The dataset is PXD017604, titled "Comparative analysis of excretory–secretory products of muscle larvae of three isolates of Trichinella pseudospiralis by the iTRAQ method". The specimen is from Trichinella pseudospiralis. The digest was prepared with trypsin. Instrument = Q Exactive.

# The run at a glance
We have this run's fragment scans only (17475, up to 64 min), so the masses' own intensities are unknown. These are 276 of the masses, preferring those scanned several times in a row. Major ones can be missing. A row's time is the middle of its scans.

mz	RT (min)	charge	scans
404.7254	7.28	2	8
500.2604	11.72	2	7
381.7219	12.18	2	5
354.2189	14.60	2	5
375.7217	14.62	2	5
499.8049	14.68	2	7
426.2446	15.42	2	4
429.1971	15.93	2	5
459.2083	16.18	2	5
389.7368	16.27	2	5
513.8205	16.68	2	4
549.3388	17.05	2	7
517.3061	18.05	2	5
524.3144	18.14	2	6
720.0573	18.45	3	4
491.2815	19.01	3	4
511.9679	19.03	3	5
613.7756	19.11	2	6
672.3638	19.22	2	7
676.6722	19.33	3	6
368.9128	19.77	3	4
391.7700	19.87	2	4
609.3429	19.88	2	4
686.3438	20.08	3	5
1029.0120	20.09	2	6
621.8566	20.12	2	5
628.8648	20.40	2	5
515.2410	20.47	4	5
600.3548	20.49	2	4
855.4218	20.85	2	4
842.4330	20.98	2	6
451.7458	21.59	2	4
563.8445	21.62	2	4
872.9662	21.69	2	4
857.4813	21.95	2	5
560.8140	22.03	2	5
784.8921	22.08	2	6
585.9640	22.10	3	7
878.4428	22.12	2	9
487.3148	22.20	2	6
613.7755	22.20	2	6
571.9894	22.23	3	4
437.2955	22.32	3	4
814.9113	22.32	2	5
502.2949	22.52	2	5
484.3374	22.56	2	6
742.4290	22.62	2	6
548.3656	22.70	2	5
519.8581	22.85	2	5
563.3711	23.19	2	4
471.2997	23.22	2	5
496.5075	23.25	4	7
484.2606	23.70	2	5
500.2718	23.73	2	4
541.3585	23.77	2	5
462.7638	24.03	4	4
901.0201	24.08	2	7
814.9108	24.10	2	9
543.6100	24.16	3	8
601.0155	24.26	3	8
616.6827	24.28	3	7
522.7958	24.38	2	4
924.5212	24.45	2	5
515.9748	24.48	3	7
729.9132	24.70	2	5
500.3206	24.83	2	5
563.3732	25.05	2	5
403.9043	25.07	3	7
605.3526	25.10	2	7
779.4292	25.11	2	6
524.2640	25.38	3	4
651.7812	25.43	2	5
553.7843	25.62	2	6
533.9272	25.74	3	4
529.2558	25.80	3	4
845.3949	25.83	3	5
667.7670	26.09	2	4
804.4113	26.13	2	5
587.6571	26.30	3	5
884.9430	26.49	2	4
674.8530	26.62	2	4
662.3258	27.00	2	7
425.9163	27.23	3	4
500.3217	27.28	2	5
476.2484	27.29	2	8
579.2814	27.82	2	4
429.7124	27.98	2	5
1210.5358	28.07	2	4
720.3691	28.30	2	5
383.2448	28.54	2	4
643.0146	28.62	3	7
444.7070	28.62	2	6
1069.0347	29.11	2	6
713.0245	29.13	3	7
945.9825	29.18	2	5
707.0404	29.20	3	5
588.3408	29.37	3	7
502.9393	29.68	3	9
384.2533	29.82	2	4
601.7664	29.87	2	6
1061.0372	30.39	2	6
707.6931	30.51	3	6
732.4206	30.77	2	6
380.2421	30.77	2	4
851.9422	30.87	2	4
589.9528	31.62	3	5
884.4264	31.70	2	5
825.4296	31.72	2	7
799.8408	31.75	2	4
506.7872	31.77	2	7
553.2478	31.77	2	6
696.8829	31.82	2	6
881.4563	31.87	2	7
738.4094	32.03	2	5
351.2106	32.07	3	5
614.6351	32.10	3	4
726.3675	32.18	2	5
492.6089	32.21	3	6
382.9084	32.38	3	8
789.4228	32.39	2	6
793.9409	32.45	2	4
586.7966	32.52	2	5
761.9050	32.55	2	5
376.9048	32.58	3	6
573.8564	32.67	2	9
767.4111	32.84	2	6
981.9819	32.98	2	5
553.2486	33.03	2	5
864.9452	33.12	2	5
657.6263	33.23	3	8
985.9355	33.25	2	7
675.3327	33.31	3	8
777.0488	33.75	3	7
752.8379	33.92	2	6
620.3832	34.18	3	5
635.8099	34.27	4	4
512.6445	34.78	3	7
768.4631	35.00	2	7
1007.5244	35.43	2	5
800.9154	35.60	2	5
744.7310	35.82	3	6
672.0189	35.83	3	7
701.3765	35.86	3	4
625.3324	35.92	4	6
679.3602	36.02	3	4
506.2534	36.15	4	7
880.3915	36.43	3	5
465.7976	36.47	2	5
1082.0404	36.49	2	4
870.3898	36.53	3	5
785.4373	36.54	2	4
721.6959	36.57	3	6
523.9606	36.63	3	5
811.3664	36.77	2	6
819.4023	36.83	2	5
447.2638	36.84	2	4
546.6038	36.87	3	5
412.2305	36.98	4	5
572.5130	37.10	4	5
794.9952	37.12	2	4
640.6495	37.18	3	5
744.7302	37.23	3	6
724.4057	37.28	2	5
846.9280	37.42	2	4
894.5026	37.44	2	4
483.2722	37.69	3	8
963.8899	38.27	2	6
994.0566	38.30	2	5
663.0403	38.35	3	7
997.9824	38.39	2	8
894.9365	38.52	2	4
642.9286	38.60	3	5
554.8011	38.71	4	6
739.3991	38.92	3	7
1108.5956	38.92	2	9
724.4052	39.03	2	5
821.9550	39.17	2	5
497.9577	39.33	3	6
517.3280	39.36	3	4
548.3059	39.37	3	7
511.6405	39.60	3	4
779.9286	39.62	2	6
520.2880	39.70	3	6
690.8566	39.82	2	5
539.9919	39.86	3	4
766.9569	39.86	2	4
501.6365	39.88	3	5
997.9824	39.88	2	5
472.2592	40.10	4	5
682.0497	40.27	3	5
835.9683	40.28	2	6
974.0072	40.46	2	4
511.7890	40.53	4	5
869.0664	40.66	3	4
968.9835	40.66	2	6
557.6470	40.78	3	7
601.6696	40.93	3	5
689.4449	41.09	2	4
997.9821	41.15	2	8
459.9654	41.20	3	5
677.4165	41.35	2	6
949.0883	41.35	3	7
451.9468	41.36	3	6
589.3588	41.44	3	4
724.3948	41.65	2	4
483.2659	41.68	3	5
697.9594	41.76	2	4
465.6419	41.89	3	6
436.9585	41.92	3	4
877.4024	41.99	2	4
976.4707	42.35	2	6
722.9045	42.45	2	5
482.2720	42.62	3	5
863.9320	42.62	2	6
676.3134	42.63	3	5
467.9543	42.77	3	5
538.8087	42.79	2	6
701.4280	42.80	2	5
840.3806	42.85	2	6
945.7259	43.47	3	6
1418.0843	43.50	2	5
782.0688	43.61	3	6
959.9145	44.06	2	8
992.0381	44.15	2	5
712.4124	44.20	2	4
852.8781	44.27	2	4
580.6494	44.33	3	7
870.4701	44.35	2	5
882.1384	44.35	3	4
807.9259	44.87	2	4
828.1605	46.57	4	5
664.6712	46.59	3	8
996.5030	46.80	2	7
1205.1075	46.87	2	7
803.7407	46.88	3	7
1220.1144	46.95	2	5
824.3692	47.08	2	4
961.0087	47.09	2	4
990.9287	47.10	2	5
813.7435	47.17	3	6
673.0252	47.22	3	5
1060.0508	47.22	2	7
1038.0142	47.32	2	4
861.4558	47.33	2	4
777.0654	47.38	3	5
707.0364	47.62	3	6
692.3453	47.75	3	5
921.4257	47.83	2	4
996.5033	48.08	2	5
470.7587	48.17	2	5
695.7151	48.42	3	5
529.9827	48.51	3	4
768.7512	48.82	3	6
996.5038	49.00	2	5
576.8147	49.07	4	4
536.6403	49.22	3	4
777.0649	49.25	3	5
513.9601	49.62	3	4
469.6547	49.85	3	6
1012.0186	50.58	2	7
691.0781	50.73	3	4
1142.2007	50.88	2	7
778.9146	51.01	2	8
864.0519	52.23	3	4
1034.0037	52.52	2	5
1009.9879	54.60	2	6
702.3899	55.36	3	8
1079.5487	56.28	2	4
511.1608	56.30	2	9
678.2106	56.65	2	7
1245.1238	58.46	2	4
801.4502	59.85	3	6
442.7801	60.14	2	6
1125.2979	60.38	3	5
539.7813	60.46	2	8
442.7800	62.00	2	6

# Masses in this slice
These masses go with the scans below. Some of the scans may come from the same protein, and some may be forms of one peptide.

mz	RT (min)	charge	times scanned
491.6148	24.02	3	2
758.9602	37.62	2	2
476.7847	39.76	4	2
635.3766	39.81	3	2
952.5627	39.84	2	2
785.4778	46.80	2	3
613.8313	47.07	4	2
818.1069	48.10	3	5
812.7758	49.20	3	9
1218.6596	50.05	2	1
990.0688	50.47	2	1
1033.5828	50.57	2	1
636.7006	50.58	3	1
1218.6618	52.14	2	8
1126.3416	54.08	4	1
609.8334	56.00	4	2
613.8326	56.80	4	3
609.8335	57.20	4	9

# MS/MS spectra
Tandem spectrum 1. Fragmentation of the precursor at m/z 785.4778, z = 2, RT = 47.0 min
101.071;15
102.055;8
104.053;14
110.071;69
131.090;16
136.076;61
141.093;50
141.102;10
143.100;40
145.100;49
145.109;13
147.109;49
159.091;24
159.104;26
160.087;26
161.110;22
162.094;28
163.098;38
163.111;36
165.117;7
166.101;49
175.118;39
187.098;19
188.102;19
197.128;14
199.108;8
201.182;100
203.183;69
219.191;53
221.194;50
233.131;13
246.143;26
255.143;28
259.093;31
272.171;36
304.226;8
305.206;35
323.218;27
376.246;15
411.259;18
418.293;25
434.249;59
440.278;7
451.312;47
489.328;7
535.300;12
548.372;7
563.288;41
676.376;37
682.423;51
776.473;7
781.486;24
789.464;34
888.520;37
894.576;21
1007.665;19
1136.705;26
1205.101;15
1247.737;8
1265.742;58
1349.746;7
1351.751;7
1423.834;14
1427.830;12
Best candidate: [iTRAQ8plex]-EELIVPTIVPR (prob. 99%)
Source protein: Uncharacterized protein (T4D_9123, A0A0V1G001)
Annotated peaks: 175.118 y1, 272.171 y2, 682.423 y6, 781.486 y7, 894.576 y8, 1007.665 y9, 1136.705 y10, 434.249 b1, 563.288 b2, 676.376 b3, 789.464 b4, 888.520 b5, 255.143 y2-NH3, 535.300 a2, 776.473 parent-H2O²⁺, 411.259 internal IVPT, 102.055 imm E

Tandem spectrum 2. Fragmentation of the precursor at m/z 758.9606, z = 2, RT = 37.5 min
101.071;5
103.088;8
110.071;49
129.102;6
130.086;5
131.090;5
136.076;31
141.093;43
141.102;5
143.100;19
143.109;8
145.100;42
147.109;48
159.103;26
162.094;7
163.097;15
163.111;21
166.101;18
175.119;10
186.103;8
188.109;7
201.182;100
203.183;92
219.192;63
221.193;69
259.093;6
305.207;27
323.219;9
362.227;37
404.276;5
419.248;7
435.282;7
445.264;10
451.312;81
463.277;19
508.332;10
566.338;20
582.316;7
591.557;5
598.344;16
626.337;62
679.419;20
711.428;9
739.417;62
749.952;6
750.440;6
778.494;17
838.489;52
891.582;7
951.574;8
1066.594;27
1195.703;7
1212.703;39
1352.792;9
Best candidate: [iTRAQ8plex]-GTYLVLDK[iTRAQ8plex] (prob. 99%)
Source protein: Uncharacterized protein (T4D_9123, A0A0V1G001)
Annotated peaks: 451.312 y1, 566.338 y2, 679.419 y3, 778.494 y4, 891.582 y5, 362.227 b1, 463.277 b2, 626.337 b3, 739.417 b4, 838.489 b5, 951.574 b6, 1066.594 b7, 445.264 b2-H2O, 435.282 a2, 598.344 a3, 711.428 a4, 749.952 parent-H2O²⁺, 750.440 parent-NH3²⁺, 136.076 imm Y, 305.207 intact tag

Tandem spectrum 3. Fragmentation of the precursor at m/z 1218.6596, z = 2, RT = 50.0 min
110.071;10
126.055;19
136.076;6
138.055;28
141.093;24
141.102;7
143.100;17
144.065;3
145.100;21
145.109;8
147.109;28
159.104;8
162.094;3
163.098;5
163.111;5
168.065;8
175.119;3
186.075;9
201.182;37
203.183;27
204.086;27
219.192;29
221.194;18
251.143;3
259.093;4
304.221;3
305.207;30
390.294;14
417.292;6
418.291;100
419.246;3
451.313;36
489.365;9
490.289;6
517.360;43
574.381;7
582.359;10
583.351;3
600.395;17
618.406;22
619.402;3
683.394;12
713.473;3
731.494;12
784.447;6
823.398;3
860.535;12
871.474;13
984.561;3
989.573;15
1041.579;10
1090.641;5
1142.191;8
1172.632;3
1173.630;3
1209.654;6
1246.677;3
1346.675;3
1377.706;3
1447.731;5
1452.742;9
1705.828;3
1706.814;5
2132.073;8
Best candidate: [iTRAQ8plex]-LVTLEETSSMGISTTMK[iTRAQ8plex] (prob. 85%) or [iTRAQ8plex]-LVTLEESSTMGISTTMK[iTRAQ8plex] (prob. 15%)
More than one peptide fits the precursor and some of the fragments.
Source protein: Uncharacterized protein (T4D_9123, A0A0V1G001)
Annotated peaks, assuming the first: 451.313 y1, 582.359 y2, 683.394 y3, 784.447 y4, 871.474 y5, 984.561 y6, 1041.579 y7, 1172.632 y8, 1346.675 y10, 1447.731 y11, 1705.828 y13, 418.291 b1, 517.360 b2, 618.406 b3, 731.494 b4, 860.535 b5, 989.573 b6, 1090.641 b7, 1452.742 b11, 600.395 b3-H2O, 713.473 b4-H2O, 1246.677 b9-H2O, 1377.706 b10-H2O, 390.294 a1, 489.365 a2, 1209.654 parent-H2O²⁺, 305.207 intact tag, 1173.630 y8 isotope

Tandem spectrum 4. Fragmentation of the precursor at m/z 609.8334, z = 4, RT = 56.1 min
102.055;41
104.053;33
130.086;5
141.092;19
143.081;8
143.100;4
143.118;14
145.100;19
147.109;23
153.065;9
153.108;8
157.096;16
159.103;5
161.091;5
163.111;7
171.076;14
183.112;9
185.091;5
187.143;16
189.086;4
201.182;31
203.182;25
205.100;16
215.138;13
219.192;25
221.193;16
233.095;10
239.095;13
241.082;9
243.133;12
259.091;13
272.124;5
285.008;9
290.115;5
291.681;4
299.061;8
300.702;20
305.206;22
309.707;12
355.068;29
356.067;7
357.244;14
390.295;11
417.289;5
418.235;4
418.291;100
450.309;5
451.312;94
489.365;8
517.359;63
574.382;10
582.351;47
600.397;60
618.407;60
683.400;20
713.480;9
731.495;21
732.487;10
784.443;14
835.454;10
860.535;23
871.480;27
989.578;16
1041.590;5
Same neutral mass as scan 3, in a different charge state, but 6 min later. Recurring here: that scan's b5, b6, y1, y2, y3, y4, y5 and y7.
Best candidate: [iTRAQ8plex]-LVTLEETSSMGISTTMK[iTRAQ8plex] (prob. 50%) or [iTRAQ8plex]-LVTLEESSTMGISTTMK[iTRAQ8plex] (prob. 50%)
More than one peptide fits the precursor and some of the fragments.
Source protein: Uncharacterized protein (T4D_9123, A0A0V1G001), if the peptide is right
Annotated peaks, assuming the first: 451.312 y1, 582.351 y2, 291.681 y2²⁺, 683.400 y3, 784.443 y4, 871.480 y5, 1041.590 y7, 418.291 b1, 517.359 b2, 618.407 b3, 731.495 b4, 860.535 b5, 989.578 b6, 600.397 b3-H2O, 713.480 b4-H2O, 390.295 a1, 489.365 a2, 161.091 internal TS-CO, 171.076 internal TS-H2O, 187.143 internal TL-CO, 189.086 internal TS, 205.100 internal TM-CO, 215.138 internal TL, 233.095 internal TM, 241.082 internal EE-H2O, 243.133 internal LE, 259.091 internal EE, 102.055 imm E, 104.053 imm M

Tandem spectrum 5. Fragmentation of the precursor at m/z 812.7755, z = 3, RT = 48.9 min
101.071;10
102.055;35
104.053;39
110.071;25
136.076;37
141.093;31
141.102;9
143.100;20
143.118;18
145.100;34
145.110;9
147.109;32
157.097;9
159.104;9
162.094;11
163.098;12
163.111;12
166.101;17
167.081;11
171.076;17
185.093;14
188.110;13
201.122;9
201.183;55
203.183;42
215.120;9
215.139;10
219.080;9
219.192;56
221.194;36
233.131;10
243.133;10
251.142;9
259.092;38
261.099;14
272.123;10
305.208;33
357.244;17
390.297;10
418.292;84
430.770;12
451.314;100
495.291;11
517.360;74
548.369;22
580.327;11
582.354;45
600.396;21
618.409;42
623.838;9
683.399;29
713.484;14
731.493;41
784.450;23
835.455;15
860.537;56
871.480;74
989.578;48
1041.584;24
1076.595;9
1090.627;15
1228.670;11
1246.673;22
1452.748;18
Same neutral mass as scan 3, at another charge. Shared peaks include that scan's b7, b11, y1, y2, y3, y4, y5 and y7.
Best candidate: [iTRAQ8plex]-LVTLEETSSMGISTTMK[iTRAQ8plex] (prob. 85%) or [iTRAQ8plex]-LVTLEESSTMGISTTMK[iTRAQ8plex] (prob. 15%)
More than one peptide fits the precursor and some of the fragments.
Source protein: Uncharacterized protein (T4D_9123, A0A0V1G001)
Annotated peaks, assuming the first: 451.314 y1, 582.354 y2, 683.399 y3, 784.450 y4, 871.480 y5, 1041.584 y7, 418.292 b1, 517.360 b2, 618.409 b3, 731.493 b4, 860.537 b5, 989.578 b6, 1090.627 b7, 1452.748 b11, 600.396 b3-H2O, 713.484 b4-H2O, 1246.673 b9-H2O, 390.297 a1, 201.122 internal VT, 215.139 internal TL, 219.080 internal SM, 243.133 internal LE, 259.092 internal EE, 102.055 imm E, 104.053 imm M, 305.208 intact tag

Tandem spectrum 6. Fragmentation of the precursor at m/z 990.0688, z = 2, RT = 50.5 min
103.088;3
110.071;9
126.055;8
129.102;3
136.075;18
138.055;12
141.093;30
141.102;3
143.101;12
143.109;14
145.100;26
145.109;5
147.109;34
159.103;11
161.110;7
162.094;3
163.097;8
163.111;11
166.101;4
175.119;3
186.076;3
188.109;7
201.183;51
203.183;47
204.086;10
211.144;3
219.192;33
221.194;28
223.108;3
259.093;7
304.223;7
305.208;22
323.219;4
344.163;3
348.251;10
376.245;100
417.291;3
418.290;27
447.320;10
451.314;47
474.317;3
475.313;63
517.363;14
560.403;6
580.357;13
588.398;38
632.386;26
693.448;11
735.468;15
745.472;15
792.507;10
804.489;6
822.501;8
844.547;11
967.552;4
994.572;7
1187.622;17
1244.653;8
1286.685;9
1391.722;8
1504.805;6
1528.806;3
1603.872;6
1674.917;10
Best candidate: [iTRAQ8plex]-AVLFSYSDVLEK[iTRAQ8plex] (prob. 99%)
Source protein: Uncharacterized protein (T4D_9123, A0A0V1G001)
Annotated peaks: 451.314 y1, 580.357 y2, 693.448 y3, 792.507 y4, 994.572 y6, 1244.653 y8, 1391.722 y9, 1504.805 y10, 1603.872 y11, 376.245 b1, 475.313 b2, 588.398 b3, 735.468 b4, 822.501 b5, 1187.622 b8, 1286.685 b9, 1528.806 b11, 804.489 b5-H2O, 967.552 b6-H2O, 348.251 a1, 447.320 a2, 560.403 a3, 136.075 imm Y, 305.208 intact tag

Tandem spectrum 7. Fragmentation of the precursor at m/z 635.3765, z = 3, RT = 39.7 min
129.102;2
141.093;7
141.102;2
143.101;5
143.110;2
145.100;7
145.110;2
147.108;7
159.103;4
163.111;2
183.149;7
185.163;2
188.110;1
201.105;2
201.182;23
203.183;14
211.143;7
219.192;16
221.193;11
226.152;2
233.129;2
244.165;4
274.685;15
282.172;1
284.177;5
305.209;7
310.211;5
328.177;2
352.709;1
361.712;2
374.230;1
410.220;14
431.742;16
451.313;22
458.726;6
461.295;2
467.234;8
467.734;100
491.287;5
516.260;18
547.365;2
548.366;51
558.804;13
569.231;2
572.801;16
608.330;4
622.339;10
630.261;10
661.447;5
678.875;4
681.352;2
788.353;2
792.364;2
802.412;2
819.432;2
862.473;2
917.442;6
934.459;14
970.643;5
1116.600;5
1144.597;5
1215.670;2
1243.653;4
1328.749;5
Best candidate: [iTRAQ8plex]-WGRDDPIVLPK[iTRAQ8plex] (prob. 99%)
Source protein: Uncharacterized protein (T4D_9123, A0A0V1G001)
Annotated peaks: 451.313 y1, 548.366 y2, 274.685 y2²⁺, 661.447 y3, 970.643 y6, 491.287 b1, 352.709 b3²⁺, 819.432 b4, 410.220 b4²⁺, 934.459 b5, 467.734 b5²⁺, 516.260 b6²⁺, 1144.597 b7, 572.801 b7²⁺, 1243.653 b8, 622.339 b8²⁺, 678.875 b9²⁺, 802.412 b4-NH3, 917.442 b5-NH3, 458.726 b5-H2O²⁺, 1116.600 a7, 1215.670 a8, 183.149 internal PI-CO, 211.143 internal PI, 310.211 internal PIV, 305.209 intact tag

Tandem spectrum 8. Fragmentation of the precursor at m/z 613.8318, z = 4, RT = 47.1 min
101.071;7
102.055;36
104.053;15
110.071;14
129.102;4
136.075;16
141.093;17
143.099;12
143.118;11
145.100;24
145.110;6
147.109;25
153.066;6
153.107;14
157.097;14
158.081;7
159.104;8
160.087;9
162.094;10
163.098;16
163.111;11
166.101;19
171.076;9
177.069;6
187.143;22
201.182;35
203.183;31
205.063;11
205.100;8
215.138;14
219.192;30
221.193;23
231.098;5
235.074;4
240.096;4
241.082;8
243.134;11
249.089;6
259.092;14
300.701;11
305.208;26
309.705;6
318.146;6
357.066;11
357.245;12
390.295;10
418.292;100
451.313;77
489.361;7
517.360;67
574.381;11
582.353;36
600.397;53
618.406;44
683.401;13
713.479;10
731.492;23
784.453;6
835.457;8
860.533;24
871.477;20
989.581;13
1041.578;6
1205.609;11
Compared with scan 5, the neutral mass is about 15.99 Da heavier. The peaks in common include that scan's b5, b6, y1, y2, y3, y4, y5 and y7.
Best candidate: [iTRAQ8plex]-LVTLEETSSM[Oxidation]GISTTMK[iTRAQ8plex] (prob. 50%) or [iTRAQ8plex]-LVTLEESSTM[Oxidation]GISTTMK[iTRAQ8plex] (prob. 45%)
More than one peptide fits the precursor and some of the fragments.
Source protein: Uncharacterized protein (T4D_9123, A0A0V1G001), if the peptide is right
Annotated peaks, assuming the first: 451.313 y1, 582.353 y2, 683.401 y3, 784.453 y4, 871.477 y5, 1041.578 y7, 418.292 b1, 517.360 b2, 618.406 b3, 731.492 b4, 860.533 b5, 989.581 b6, 600.397 b3-H2O, 713.479 b4-H2O, 390.295 a1, 489.361 a2, 177.069 internal M[Oxidation]G-CO, 187.143 internal TL-CO, 205.063 internal M[Oxidation]G, 215.138 internal TL, 235.074 internal SM[Oxidation], 241.082 internal EE-H2O, 259.092 internal EE, 318.146 internal M[Oxidation]GI, 102.055 imm E, 104.053 imm M, 305.208 intact tag

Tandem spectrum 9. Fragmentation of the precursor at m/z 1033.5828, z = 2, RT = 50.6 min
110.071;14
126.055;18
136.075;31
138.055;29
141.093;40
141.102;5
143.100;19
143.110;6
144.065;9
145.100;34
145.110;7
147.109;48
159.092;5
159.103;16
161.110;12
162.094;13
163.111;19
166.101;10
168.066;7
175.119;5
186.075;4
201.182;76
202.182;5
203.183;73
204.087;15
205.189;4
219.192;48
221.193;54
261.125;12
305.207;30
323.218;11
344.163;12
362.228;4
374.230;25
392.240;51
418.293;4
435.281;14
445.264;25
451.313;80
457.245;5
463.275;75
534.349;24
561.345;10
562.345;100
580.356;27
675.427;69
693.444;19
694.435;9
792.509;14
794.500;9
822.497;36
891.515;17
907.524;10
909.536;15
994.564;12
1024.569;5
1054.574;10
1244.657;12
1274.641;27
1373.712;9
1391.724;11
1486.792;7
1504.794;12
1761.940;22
Compared with scan 6, this peptide measures about 87.03 Da heavier. Recurring here: that scan's y1, y2, y3, y4, y6, y8, y9 and y10. Moved by the same mass: that scan's b1 to 463.275 (b2 here), b2 to 562.345 (b3 here), b3 to 675.427 (b4 here), b4 to 822.497 (b5 here), b5 to 909.536 (b6 here).
Best candidate: [iTRAQ8plex]-SAVLFSYSDVLEK[iTRAQ8plex] (prob. 99%)
Source protein: Uncharacterized protein (T4D_9123, A0A0V1G001)
Annotated peaks: 451.313 y1, 580.356 y2, 693.444 y3, 792.509 y4, 907.524 y5, 994.564 y6, 1244.657 y8, 1391.724 y9, 1504.794 y10, 392.240 b1, 463.275 b2, 562.345 b3, 675.427 b4, 822.497 b5, 909.536 b6, 1274.641 b9, 1373.712 b10, 1486.792 b11, 445.264 b2-H2O, 891.515 b6-H2O, 1054.574 b7-H2O, 435.281 a2, 534.349 a3, 794.500 a5, 1024.569 parent-H2O²⁺, 136.075 imm Y, 305.207 intact tag

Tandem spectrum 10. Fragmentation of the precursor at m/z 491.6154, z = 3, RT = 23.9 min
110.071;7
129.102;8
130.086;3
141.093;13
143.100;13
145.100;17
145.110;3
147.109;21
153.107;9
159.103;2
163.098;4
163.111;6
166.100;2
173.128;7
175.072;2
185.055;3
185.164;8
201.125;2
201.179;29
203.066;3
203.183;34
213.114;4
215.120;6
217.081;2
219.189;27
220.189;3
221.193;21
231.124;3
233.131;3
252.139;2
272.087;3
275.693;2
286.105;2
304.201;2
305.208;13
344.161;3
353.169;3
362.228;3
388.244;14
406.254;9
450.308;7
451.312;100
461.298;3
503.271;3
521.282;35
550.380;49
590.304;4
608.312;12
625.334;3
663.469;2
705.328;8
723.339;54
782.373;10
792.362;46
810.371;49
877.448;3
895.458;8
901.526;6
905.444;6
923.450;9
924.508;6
Best candidate: [iTRAQ8plex]-TDSDSLVK[iTRAQ8plex] (prob. 99%)
Source protein: Uncharacterized protein (T4D_9123, A0A0V1G001)
Annotated peaks: 451.312 y1, 550.380 y2, 275.693 y2²⁺, 663.469 y3, 406.254 b1, 521.282 b2, 608.312 b3, 723.339 b4, 810.371 b5, 923.450 b6, 503.271 b2-H2O, 590.304 b3-H2O, 705.328 b4-H2O, 792.362 b5-H2O, 905.444 b6-H2O, 782.373 a5, 895.458 a6, 185.055 internal DS-H2O, 203.066 internal DS, 305.208 intact tag

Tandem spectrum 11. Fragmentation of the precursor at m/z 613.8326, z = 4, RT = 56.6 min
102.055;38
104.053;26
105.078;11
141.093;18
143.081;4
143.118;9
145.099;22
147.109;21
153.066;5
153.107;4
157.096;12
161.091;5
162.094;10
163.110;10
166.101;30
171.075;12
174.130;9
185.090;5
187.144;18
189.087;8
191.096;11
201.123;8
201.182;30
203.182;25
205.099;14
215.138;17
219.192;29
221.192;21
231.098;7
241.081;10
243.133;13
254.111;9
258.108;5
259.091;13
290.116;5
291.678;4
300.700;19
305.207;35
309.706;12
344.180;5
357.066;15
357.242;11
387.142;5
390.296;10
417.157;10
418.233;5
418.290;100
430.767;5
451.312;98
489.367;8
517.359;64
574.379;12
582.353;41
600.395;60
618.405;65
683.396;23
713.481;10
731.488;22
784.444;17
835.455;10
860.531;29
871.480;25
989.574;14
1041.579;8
Compared with scan 5, this peptide measures about 16.00 Da heavier. The peaks in common include scan 5's b5, b6, y1, y2, y3, y4, y5 and y7.
Best candidate: [iTRAQ8plex]-LVTLEETSSM[Oxidation]GISTTMK[iTRAQ8plex] (prob. 50%) or [iTRAQ8plex]-LVTLEESSTM[Oxidation]GISTTMK[iTRAQ8plex] (prob. 45%)
More than one peptide fits the precursor and some of the fragments.
Source protein: Uncharacterized protein (T4D_9123, A0A0V1G001), if the peptide is right
Annotated peaks, assuming the first: 451.312 y1, 582.353 y2, 291.678 y2²⁺, 683.396 y3, 784.444 y4, 871.480 y5, 1041.579 y7, 418.290 b1, 517.359 b2, 618.405 b3, 731.488 b4, 860.531 b5, 989.574 b6, 600.395 b3-H2O, 713.481 b4-H2O, 390.296 a1, 489.367 a2, 161.091 internal TS-CO, 171.075 internal TS-H2O, 187.144 internal TL-CO, 189.087 internal TS, 201.123 internal VT, 215.138 internal TL, 241.081 internal EE-H2O, 243.133 internal LE, 259.091 internal EE, 344.180 internal TLE, 102.055 imm E, 104.053 imm M, 305.207 intact tag

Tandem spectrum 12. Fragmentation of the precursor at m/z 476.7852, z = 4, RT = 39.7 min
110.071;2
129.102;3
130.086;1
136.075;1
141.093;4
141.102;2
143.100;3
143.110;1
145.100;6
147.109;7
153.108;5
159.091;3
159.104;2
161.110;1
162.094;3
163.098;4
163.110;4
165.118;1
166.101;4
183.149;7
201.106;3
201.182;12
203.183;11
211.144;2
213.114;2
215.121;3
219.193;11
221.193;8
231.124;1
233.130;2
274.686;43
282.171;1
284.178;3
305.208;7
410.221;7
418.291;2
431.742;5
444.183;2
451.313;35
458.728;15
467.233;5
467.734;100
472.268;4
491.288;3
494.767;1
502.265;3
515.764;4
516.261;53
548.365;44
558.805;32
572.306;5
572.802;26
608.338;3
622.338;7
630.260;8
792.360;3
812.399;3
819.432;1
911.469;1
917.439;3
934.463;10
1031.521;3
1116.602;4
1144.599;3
Same neutral mass as scan 7, at another charge and at about the same time. Recurring here: that scan's b5²⁺, b6²⁺, b7, b7²⁺, b8²⁺, y1, y2 and y2²⁺.
Best candidate: [iTRAQ8plex]-WGRDDPIVLPK[iTRAQ8plex] (prob. 99%)
Source protein: Uncharacterized protein (T4D_9123, A0A0V1G001)
Annotated peaks: 451.313 y1, 548.365 y2, 274.686 y2²⁺, 491.288 b1, 819.432 b4, 410.221 b4²⁺, 934.463 b5, 467.734 b5²⁺, 1031.521 b6, 516.261 b6²⁺, 1144.599 b7, 572.802 b7²⁺, 622.338 b8²⁺, 917.439 b5-NH3, 458.728 b5-H2O²⁺, 1116.602 a7, 183.149 internal PI-CO, 211.144 internal PI, 444.183 internal GRDD, 159.091 imm W, 305.208 intact tag

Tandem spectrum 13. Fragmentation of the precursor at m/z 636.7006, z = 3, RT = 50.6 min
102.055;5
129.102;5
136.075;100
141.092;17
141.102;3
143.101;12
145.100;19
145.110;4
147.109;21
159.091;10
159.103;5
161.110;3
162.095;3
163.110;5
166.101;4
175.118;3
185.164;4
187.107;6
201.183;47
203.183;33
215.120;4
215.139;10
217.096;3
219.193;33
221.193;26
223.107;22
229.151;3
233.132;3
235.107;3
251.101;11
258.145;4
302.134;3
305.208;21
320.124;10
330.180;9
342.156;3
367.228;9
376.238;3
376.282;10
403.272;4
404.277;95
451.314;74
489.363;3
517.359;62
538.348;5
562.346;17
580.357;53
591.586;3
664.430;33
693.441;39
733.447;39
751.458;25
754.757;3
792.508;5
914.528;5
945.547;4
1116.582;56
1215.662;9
Against scan 6, this peptide measures about 71.04 Da lighter. Recurring here: scan 6's y1, y2, y3 and y4. Moved by the same mass: that scan's b2 to 404.277 (b1 here), b3 to 517.359 (b2 here), b4 to 664.430 (b3 here), b5 to 751.458 (b4 here), b8 to 1116.582 (b7 here).
Best candidate: [iTRAQ8plex]-VLFSYSDVLEK[iTRAQ8plex] (prob. 99%)
Source protein: Uncharacterized protein (T4D_9123, A0A0V1G001)
Annotated peaks: 451.314 y1, 580.357 y2, 693.441 y3, 792.508 y4, 404.277 b1, 517.359 b2, 664.430 b3, 751.458 b4, 914.528 b5, 1116.582 b7, 1215.662 b8, 562.346 y2-H2O, 733.447 b4-H2O, 376.282 a1, 489.363 a2, 217.096 internal FS-H2O, 223.107 internal SY-CO, 235.107 internal FS, 251.101 internal SY, 302.134 internal SDV, 102.055 imm E, 136.075 imm Y, 305.208 intact tag

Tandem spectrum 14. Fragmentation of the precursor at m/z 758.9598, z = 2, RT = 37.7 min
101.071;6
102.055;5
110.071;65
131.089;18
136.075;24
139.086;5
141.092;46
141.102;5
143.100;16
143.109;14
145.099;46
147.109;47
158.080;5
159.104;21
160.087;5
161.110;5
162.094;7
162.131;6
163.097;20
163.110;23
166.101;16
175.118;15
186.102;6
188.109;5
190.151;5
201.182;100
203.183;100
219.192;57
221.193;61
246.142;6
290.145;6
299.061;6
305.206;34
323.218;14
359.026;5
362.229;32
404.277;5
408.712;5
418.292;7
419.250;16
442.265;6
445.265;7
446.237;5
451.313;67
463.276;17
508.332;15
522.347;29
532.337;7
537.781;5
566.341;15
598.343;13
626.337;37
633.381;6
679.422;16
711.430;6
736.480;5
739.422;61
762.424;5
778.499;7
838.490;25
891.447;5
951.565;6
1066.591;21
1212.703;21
Same precursor as scan 2 and at about the same time. Shared peaks include scan 2's b4, b5, b6, b7, y1, y2, y3 and y4.
Best candidate: [iTRAQ8plex]-GTYLVLDK[iTRAQ8plex] (prob. 99%)
Source protein: Uncharacterized protein (T4D_9123, A0A0V1G001)
Annotated peaks: 451.313 y1, 566.341 y2, 679.422 y3, 778.499 y4, 362.229 b1, 463.276 b2, 626.337 b3, 739.422 b4, 838.490 b5, 951.565 b6, 1066.591 b7, 445.265 b2-H2O, 598.343 a3, 711.430 a4, 136.075 imm Y

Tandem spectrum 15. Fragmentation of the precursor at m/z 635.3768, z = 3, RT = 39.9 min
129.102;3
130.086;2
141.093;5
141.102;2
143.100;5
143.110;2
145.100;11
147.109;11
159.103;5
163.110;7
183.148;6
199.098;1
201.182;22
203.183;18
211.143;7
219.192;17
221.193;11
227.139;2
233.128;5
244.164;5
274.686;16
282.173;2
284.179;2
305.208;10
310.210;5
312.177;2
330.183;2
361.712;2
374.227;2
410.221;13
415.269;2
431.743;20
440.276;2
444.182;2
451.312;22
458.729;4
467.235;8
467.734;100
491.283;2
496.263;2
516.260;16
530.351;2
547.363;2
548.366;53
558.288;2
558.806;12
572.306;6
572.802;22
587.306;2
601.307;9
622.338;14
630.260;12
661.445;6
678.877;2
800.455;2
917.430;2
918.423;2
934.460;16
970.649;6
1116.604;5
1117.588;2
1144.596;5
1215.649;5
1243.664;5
Same precursor as scan 7 and at about the same time. The peaks in common include that scan's b8, b8²⁺, b9²⁺, y1, y2, y2²⁺, y3 and y6.
Best candidate: [iTRAQ8plex]-WGRDDPIVLPK[iTRAQ8plex] (prob. 99%)
Source protein: Uncharacterized protein (T4D_9123, A0A0V1G001)
Annotated peaks: 451.312 y1, 548.366 y2, 274.686 y2²⁺, 661.445 y3, 970.649 y6, 491.283 b1, 410.221 b4²⁺, 934.460 b5, 467.734 b5²⁺, 516.260 b6²⁺, 1144.596 b7, 572.802 b7²⁺, 1243.664 b8, 622.338 b8²⁺, 678.877 b9²⁺, 917.430 b5-NH3, 458.729 b5-H2O²⁺, 1116.604 a7, 183.148 internal PI-CO, 211.143 internal PI, 310.210 internal PIV, 444.182 internal GRDD, 305.208 intact tag

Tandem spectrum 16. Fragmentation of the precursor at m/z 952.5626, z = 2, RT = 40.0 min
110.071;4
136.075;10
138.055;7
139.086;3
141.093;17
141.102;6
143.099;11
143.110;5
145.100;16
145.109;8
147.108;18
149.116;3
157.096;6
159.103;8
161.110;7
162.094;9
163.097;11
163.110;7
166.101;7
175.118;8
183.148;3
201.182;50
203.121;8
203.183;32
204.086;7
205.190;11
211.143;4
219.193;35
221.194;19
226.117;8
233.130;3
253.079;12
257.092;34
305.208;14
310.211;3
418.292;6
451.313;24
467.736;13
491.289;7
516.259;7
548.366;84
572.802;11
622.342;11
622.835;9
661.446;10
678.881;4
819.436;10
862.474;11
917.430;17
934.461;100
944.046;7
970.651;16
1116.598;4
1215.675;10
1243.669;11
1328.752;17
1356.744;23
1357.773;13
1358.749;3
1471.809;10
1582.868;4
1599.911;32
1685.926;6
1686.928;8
The same neutral mass as scan 12, in a different charge state and at about the same time. Shared peaks include that scan's b4, b5, b5²⁺, b6²⁺, b7²⁺, b8²⁺, y1 and y2.
Best candidate: [iTRAQ8plex]-WGRDDPIVLPK[iTRAQ8plex] (prob. 99%)
Source protein: Uncharacterized protein (T4D_9123, A0A0V1G001)
Annotated peaks: 451.313 y1, 548.366 y2, 661.446 y3, 970.651 y6, 491.289 b1, 819.436 b4, 934.461 b5, 467.736 b5²⁺, 516.259 b6²⁺, 572.802 b7²⁺, 1243.669 b8, 622.342 b8²⁺, 1356.744 b9, 678.881 b9²⁺, 917.430 b5-NH3, 1215.675 a8, 1328.752 a9, 944.046 parent-NH3²⁺, 310.211 internal PIV, 305.208 intact tag

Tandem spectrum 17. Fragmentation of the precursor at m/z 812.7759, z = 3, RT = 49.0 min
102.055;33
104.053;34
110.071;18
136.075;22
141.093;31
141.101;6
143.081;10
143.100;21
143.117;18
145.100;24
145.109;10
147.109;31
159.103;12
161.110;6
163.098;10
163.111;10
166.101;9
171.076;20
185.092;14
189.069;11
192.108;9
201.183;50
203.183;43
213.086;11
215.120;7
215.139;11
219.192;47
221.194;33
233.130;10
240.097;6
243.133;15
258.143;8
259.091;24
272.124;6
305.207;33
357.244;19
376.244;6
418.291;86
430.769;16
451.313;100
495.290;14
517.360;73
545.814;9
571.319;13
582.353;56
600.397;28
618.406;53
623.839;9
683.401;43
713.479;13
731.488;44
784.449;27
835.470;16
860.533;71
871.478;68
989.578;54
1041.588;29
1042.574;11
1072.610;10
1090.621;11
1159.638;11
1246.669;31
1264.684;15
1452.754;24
The same precursor as scan 5 and at about the same time. Shared peaks include scan 5's b7, b11, y1, y2, y3, y4, y5 and y7.
Best candidate: [iTRAQ8plex]-LVTLEETSSMGISTTMK[iTRAQ8plex] (prob. 99%)
Source protein: Uncharacterized protein (T4D_9123, A0A0V1G001)
Annotated peaks: 451.313 y1, 582.353 y2, 683.401 y3, 784.449 y4, 871.478 y5, 1041.588 y7, 418.291 b1, 517.360 b2, 618.406 b3, 731.488 b4, 860.533 b5, 989.578 b6, 1090.621 b7, 1264.684 b9, 1452.754 b11, 600.397 b3-H2O, 713.479 b4-H2O, 1072.610 b7-H2O, 1159.638 b8-H2O, 1246.669 b9-H2O, 189.069 internal MG, 215.139 internal TL, 243.133 internal LE, 258.143 internal GIS, 259.091 internal EE, 102.055 imm E, 104.053 imm M, 305.207 intact tag

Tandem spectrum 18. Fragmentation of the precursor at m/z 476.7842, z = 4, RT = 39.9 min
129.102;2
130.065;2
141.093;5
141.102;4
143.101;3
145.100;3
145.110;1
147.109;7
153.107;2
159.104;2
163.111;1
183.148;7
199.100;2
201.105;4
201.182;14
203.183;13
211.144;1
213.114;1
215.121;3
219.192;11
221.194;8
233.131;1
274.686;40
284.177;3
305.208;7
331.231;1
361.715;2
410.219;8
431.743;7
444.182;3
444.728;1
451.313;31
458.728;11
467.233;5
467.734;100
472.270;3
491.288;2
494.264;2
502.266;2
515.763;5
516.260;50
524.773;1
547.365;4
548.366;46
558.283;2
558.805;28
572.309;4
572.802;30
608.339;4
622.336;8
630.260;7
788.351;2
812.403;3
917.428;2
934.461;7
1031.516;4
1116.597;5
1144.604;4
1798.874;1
The same neutral mass as scan 7, in a different charge state and at about the same time. Recurring here: scan 7's b5²⁺, b6²⁺, b7, b7²⁺, b8²⁺, y1, y2 and y2²⁺.
Best candidate: [iTRAQ8plex]-WGRDDPIVLPK[iTRAQ8plex] (prob. 99%)
Source protein: Uncharacterized protein (T4D_9123, A0A0V1G001)
Annotated peaks: 451.313 y1, 548.366 y2, 274.686 y2²⁺, 331.231 y3²⁺, 491.288 b1, 410.219 b4²⁺, 934.461 b5, 467.734 b5²⁺, 1031.516 b6, 516.260 b6²⁺, 1144.604 b7, 572.802 b7²⁺, 622.336 b8²⁺, 917.428 b5-NH3, 458.728 b5-H2O²⁺, 1116.597 a7, 183.148 internal PI-CO, 211.144 internal PI, 444.182 internal GRDD, 305.208 intact tag

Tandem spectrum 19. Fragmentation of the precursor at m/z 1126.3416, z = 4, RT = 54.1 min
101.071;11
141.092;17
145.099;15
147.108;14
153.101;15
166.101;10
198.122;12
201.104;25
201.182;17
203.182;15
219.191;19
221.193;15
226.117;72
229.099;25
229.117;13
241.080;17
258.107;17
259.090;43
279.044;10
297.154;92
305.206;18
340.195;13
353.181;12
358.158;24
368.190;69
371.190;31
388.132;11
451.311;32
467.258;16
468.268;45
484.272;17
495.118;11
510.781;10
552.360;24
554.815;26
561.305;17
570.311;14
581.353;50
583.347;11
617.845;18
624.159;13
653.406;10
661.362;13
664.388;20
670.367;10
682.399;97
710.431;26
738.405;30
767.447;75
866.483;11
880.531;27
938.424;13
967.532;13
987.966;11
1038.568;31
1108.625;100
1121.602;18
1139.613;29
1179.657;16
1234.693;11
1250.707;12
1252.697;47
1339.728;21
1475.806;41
Best candidate: [iTRAQ8plex]-YLTPSTATLSC[Methylthio]EEEVEEVIEQIIVPQAAPMLGGTTK[iTRAQ8plex] (prob. 90%)
Source protein: Uncharacterized protein (T4D_9123, A0A0V1G001)
Annotated peaks: 451.311 y1, 552.360 y2, 653.406 y3, 710.431 y4, 767.447 y5, 880.531 y6, 1108.625 y8, 554.815 y8²⁺, 1179.657 y9, 1475.806 y12, 738.405 y12²⁺, 468.268 b1, 581.353 b2, 682.399 b3, 866.483 b5, 967.532 b6, 1038.568 b7, 1139.613 b8, 1252.697 b9, 1339.728 b10, 664.388 b3-H2O, 1121.602 b8-H2O, 1234.693 b9-H2O, 198.122 internal PQ-CO, 201.104 internal PM-CO, 226.117 internal PQ, 229.099 internal PM, 229.117 internal EV, 241.080 internal EE-H2O, 258.107 internal EQ, 259.090 internal EE, 279.044 internal C[Methylthio]E, 297.154 internal PQA, 353.181 internal IEQ-H2O, 358.158 internal EEV, 368.190 internal PQAA, 371.190 internal IEQ, 388.132 internal EEE, 484.272 internal IEQI, 495.118 internal SC[Methylthio]EE, 101.071 imm Q

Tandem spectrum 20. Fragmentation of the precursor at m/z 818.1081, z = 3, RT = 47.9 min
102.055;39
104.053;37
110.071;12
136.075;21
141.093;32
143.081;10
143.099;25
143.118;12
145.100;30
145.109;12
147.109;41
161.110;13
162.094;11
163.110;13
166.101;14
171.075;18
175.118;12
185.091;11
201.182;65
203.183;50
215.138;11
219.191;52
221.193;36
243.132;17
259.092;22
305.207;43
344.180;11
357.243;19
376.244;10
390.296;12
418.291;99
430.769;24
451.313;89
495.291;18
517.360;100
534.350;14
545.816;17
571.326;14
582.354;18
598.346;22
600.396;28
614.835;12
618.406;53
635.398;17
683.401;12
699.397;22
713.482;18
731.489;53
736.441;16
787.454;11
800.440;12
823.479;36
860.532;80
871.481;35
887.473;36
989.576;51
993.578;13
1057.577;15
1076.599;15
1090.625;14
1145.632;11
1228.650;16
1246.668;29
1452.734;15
Against scan 17, this peptide measures about 16.00 Da heavier. Recurring here: scan 17's b2, b3, b4, b5, b6, b7, b11 and y1. Moved by the same mass: that scan's y2 to 598.346, y3 to 699.397, y4 to 800.440, y5 to 887.473, y7 to 1057.577.
Best candidate: [iTRAQ8plex]-LVTLEETSSMGISTTM[Oxidation]K[iTRAQ8plex] (prob. 60%) or [iTRAQ8plex]-LVTLEESSTMGISTTM[Oxidation]K[iTRAQ8plex] (prob. 35%)
More than one peptide fits the precursor and some of the fragments.
Source protein: Uncharacterized protein (T4D_9123, A0A0V1G001), if the peptide is right
Annotated peaks, assuming the first: 451.313 y1, 598.346 y2, 699.397 y3, 800.440 y4, 887.473 y5, 1057.577 y7, 418.291 b1, 517.360 b2, 618.406 b3, 731.489 b4, 860.532 b5, 989.576 b6, 1090.625 b7, 1452.734 b11, 534.350 y2-CH4SO, 635.398 y3-CH4SO, 736.441 y4-CH4SO, 823.479 y5-CH4SO, 993.578 y7-CH4SO, 600.396 b3-H2O, 713.482 b4-H2O, 1246.668 b9-H2O, 390.296 a1, 215.138 internal TL, 243.132 internal LE, 259.092 internal EE, 344.180 internal TLE, 102.055 imm E, 104.053 imm M, 305.207 intact tag

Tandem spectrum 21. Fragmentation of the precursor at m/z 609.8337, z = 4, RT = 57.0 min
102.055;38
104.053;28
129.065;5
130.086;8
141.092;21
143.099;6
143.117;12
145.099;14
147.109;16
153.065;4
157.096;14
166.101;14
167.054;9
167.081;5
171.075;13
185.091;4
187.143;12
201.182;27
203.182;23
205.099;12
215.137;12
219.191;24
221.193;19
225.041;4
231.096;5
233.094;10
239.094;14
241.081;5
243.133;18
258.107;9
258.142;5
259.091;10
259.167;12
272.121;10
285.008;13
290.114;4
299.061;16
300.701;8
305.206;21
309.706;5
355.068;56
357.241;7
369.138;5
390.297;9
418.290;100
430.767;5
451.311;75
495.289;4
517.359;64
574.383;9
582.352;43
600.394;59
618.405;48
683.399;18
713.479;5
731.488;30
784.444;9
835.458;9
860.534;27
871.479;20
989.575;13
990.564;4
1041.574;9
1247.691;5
Best candidate: [iTRAQ8plex]-LVTLEETSSMGISTTMK[iTRAQ8plex] (prob. 50%) or [iTRAQ8plex]-LVTLEESSTMGISTTMK[iTRAQ8plex] (prob. 50%)
More than one peptide fits the precursor and some of the fragments.
Source protein: Uncharacterized protein (T4D_9123, A0A0V1G001), if the peptide is right
Annotated peaks, assuming the first: 451.311 y1, 582.352 y2, 683.399 y3, 784.444 y4, 871.479 y5, 1041.574 y7, 418.290 b1, 517.359 b2, 618.405 b3, 731.488 b4, 860.534 b5, 989.575 b6, 600.394 b3-H2O, 713.479 b4-H2O, 390.297 a1, 187.143 internal TL-CO, 205.099 internal TM-CO, 215.137 internal TL, 231.096 internal ET, 233.094 internal TM, 241.081 internal EE-H2O, 243.133 internal LE, 258.142 internal GIS, 259.091 internal EE, 102.055 imm E, 104.053 imm M

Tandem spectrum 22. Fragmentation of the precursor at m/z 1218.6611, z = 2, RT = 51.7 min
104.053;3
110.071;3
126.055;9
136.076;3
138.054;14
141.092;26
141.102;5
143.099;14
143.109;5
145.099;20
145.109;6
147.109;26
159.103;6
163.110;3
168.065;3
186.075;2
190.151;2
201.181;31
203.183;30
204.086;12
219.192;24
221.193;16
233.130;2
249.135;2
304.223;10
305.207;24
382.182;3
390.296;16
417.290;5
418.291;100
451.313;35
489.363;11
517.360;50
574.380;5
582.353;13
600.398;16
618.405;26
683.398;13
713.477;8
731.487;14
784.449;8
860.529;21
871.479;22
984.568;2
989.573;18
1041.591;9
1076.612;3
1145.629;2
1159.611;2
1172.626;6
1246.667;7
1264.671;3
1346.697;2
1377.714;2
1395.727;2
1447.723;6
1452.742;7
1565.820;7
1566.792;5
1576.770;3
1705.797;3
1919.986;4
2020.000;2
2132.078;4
Best candidate: [iTRAQ8plex]-LVTLEESSTMGISTTMK[iTRAQ8plex] (prob. 85%) or [iTRAQ8plex]-LVTLEETSSMGISTTMK[iTRAQ8plex] (prob. 5%)
More than one peptide fits the precursor and some of the fragments.
Source protein: a variant or close relative of Uncharacterized protein (T4D_9123, A0A0V1G001)
Annotated peaks, assuming the first: 451.313 y1, 582.353 y2, 683.398 y3, 784.449 y4, 871.479 y5, 984.568 y6, 1041.591 y7, 1172.626 y8, 1447.723 y11, 1576.770 y12, 1705.797 y13, 418.291 b1, 517.360 b2, 618.405 b3, 731.487 b4, 860.529 b5, 989.573 b6, 1076.612 b7, 1264.671 b9, 1395.727 b10, 1452.742 b11, 1565.820 b12, 600.398 b3-H2O, 713.477 b4-H2O, 1145.629 b8-H2O, 1246.667 b9-H2O, 1377.714 b10-H2O, 390.296 a1, 489.363 a2, 104.053 imm M, 305.207 intact tag

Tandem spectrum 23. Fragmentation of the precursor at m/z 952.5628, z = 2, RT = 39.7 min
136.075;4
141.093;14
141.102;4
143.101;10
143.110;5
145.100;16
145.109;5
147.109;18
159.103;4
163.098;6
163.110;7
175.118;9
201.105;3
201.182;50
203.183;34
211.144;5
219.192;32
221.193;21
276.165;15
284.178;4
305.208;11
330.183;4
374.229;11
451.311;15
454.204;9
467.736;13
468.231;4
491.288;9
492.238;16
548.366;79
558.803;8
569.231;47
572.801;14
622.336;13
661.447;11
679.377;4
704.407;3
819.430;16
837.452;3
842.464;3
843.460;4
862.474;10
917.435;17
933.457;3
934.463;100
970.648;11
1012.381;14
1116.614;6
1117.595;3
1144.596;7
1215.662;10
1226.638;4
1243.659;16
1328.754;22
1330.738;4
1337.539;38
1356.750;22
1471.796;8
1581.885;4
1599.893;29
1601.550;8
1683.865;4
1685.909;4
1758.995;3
The same precursor as scan 16 and at about the same time. Shared peaks include that scan's b7²⁺, b8, b8²⁺, b9, y1, y2, y3 and y6.
Best candidate: [iTRAQ8plex]-WGRDDPIVLPK[iTRAQ8plex] (prob. 99%)
Source protein: Uncharacterized protein (T4D_9123, A0A0V1G001)
Annotated peaks: 451.311 y1, 548.366 y2, 661.447 y3, 970.648 y6, 491.288 b1, 704.407 b3, 819.430 b4, 934.463 b5, 467.736 b5²⁺, 1144.596 b7, 572.801 b7²⁺, 1243.659 b8, 622.336 b8²⁺, 1356.750 b9, 917.435 b5-NH3, 1226.638 b8-NH3, 1215.662 a8, 1328.754 a9, 305.208 intact tag

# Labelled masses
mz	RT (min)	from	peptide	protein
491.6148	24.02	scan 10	[iTRAQ8plex]-TDSDSLVK[iTRAQ8plex]	Uncharacterized protein (A0A0V1G001)
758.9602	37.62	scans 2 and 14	[iTRAQ8plex]-GTYLVLDK[iTRAQ8plex]	Uncharacterized protein (A0A0V1G001)
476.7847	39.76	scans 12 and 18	[iTRAQ8plex]-WGRDDPIVLPK[iTRAQ8plex]	Uncharacterized protein (A0A0V1G001)
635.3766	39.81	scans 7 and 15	[iTRAQ8plex]-WGRDDPIVLPK[iTRAQ8plex]	Uncharacterized protein (A0A0V1G001)
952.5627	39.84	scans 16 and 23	[iTRAQ8plex]-WGRDDPIVLPK[iTRAQ8plex]	Uncharacterized protein (A0A0V1G001)
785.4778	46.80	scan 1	[iTRAQ8plex]-EELIVPTIVPR	Uncharacterized protein (A0A0V1G001)
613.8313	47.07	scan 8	[iTRAQ8plex]-LVTLEETSSM[Oxidation]GISTTMK[iTRAQ8plex] (uncertain)	Uncharacterized protein (A0A0V1G001), if the peptide is right
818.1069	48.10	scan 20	[iTRAQ8plex]-LVTLEETSSMGISTTM[Oxidation]K[iTRAQ8plex] (uncertain)	Uncharacterized protein (A0A0V1G001), if the peptide is right
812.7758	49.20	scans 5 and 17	[iTRAQ8plex]-LVTLEETSSMGISTTMK[iTRAQ8plex]	Uncharacterized protein (A0A0V1G001)
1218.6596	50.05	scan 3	[iTRAQ8plex]-LVTLEETSSMGISTTMK[iTRAQ8plex]	Uncharacterized protein (A0A0V1G001)
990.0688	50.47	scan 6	[iTRAQ8plex]-AVLFSYSDVLEK[iTRAQ8plex]	Uncharacterized protein (A0A0V1G001)
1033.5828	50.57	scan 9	[iTRAQ8plex]-SAVLFSYSDVLEK[iTRAQ8plex]	Uncharacterized protein (A0A0V1G001)
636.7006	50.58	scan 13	[iTRAQ8plex]-VLFSYSDVLEK[iTRAQ8plex]	Uncharacterized protein (A0A0V1G001)
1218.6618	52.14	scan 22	[iTRAQ8plex]-LVTLEESSTMGISTTMK[iTRAQ8plex]	a variant or close relative of Uncharacterized protein (A0A0V1G001)
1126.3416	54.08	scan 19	[iTRAQ8plex]-YLTPSTATLSC[Methylthio]EEEVEEVIEQIIVPQAAPMLGGTTK[iTRAQ8plex]	Uncharacterized protein (A0A0V1G001)
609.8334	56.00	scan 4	[iTRAQ8plex]-LVTLEETSSMGISTTMK[iTRAQ8plex] (uncertain)	Uncharacterized protein (A0A0V1G001), if the peptide is right
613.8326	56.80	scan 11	[iTRAQ8plex]-LVTLEETSSM[Oxidation]GISTTMK[iTRAQ8plex] (uncertain)	Uncharacterized protein (A0A0V1G001), if the peptide is right
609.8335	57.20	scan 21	[iTRAQ8plex]-LVTLEETSSMGISTTMK[iTRAQ8plex] (only a guess)	Uncharacterized protein (A0A0V1G001), if the peptide is right

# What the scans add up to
- Scans 1, 2, 3, 5, 6, 7, 9, 10, 12, 13, 14, 15, 16, 17, 18, 19, 22 and 23: 10 peptides of Uncharacterized protein (T4D_9123, A0A0V1G001) or of its close relatives. Scans 4, 8, 11, 20 and 21 may belong here too.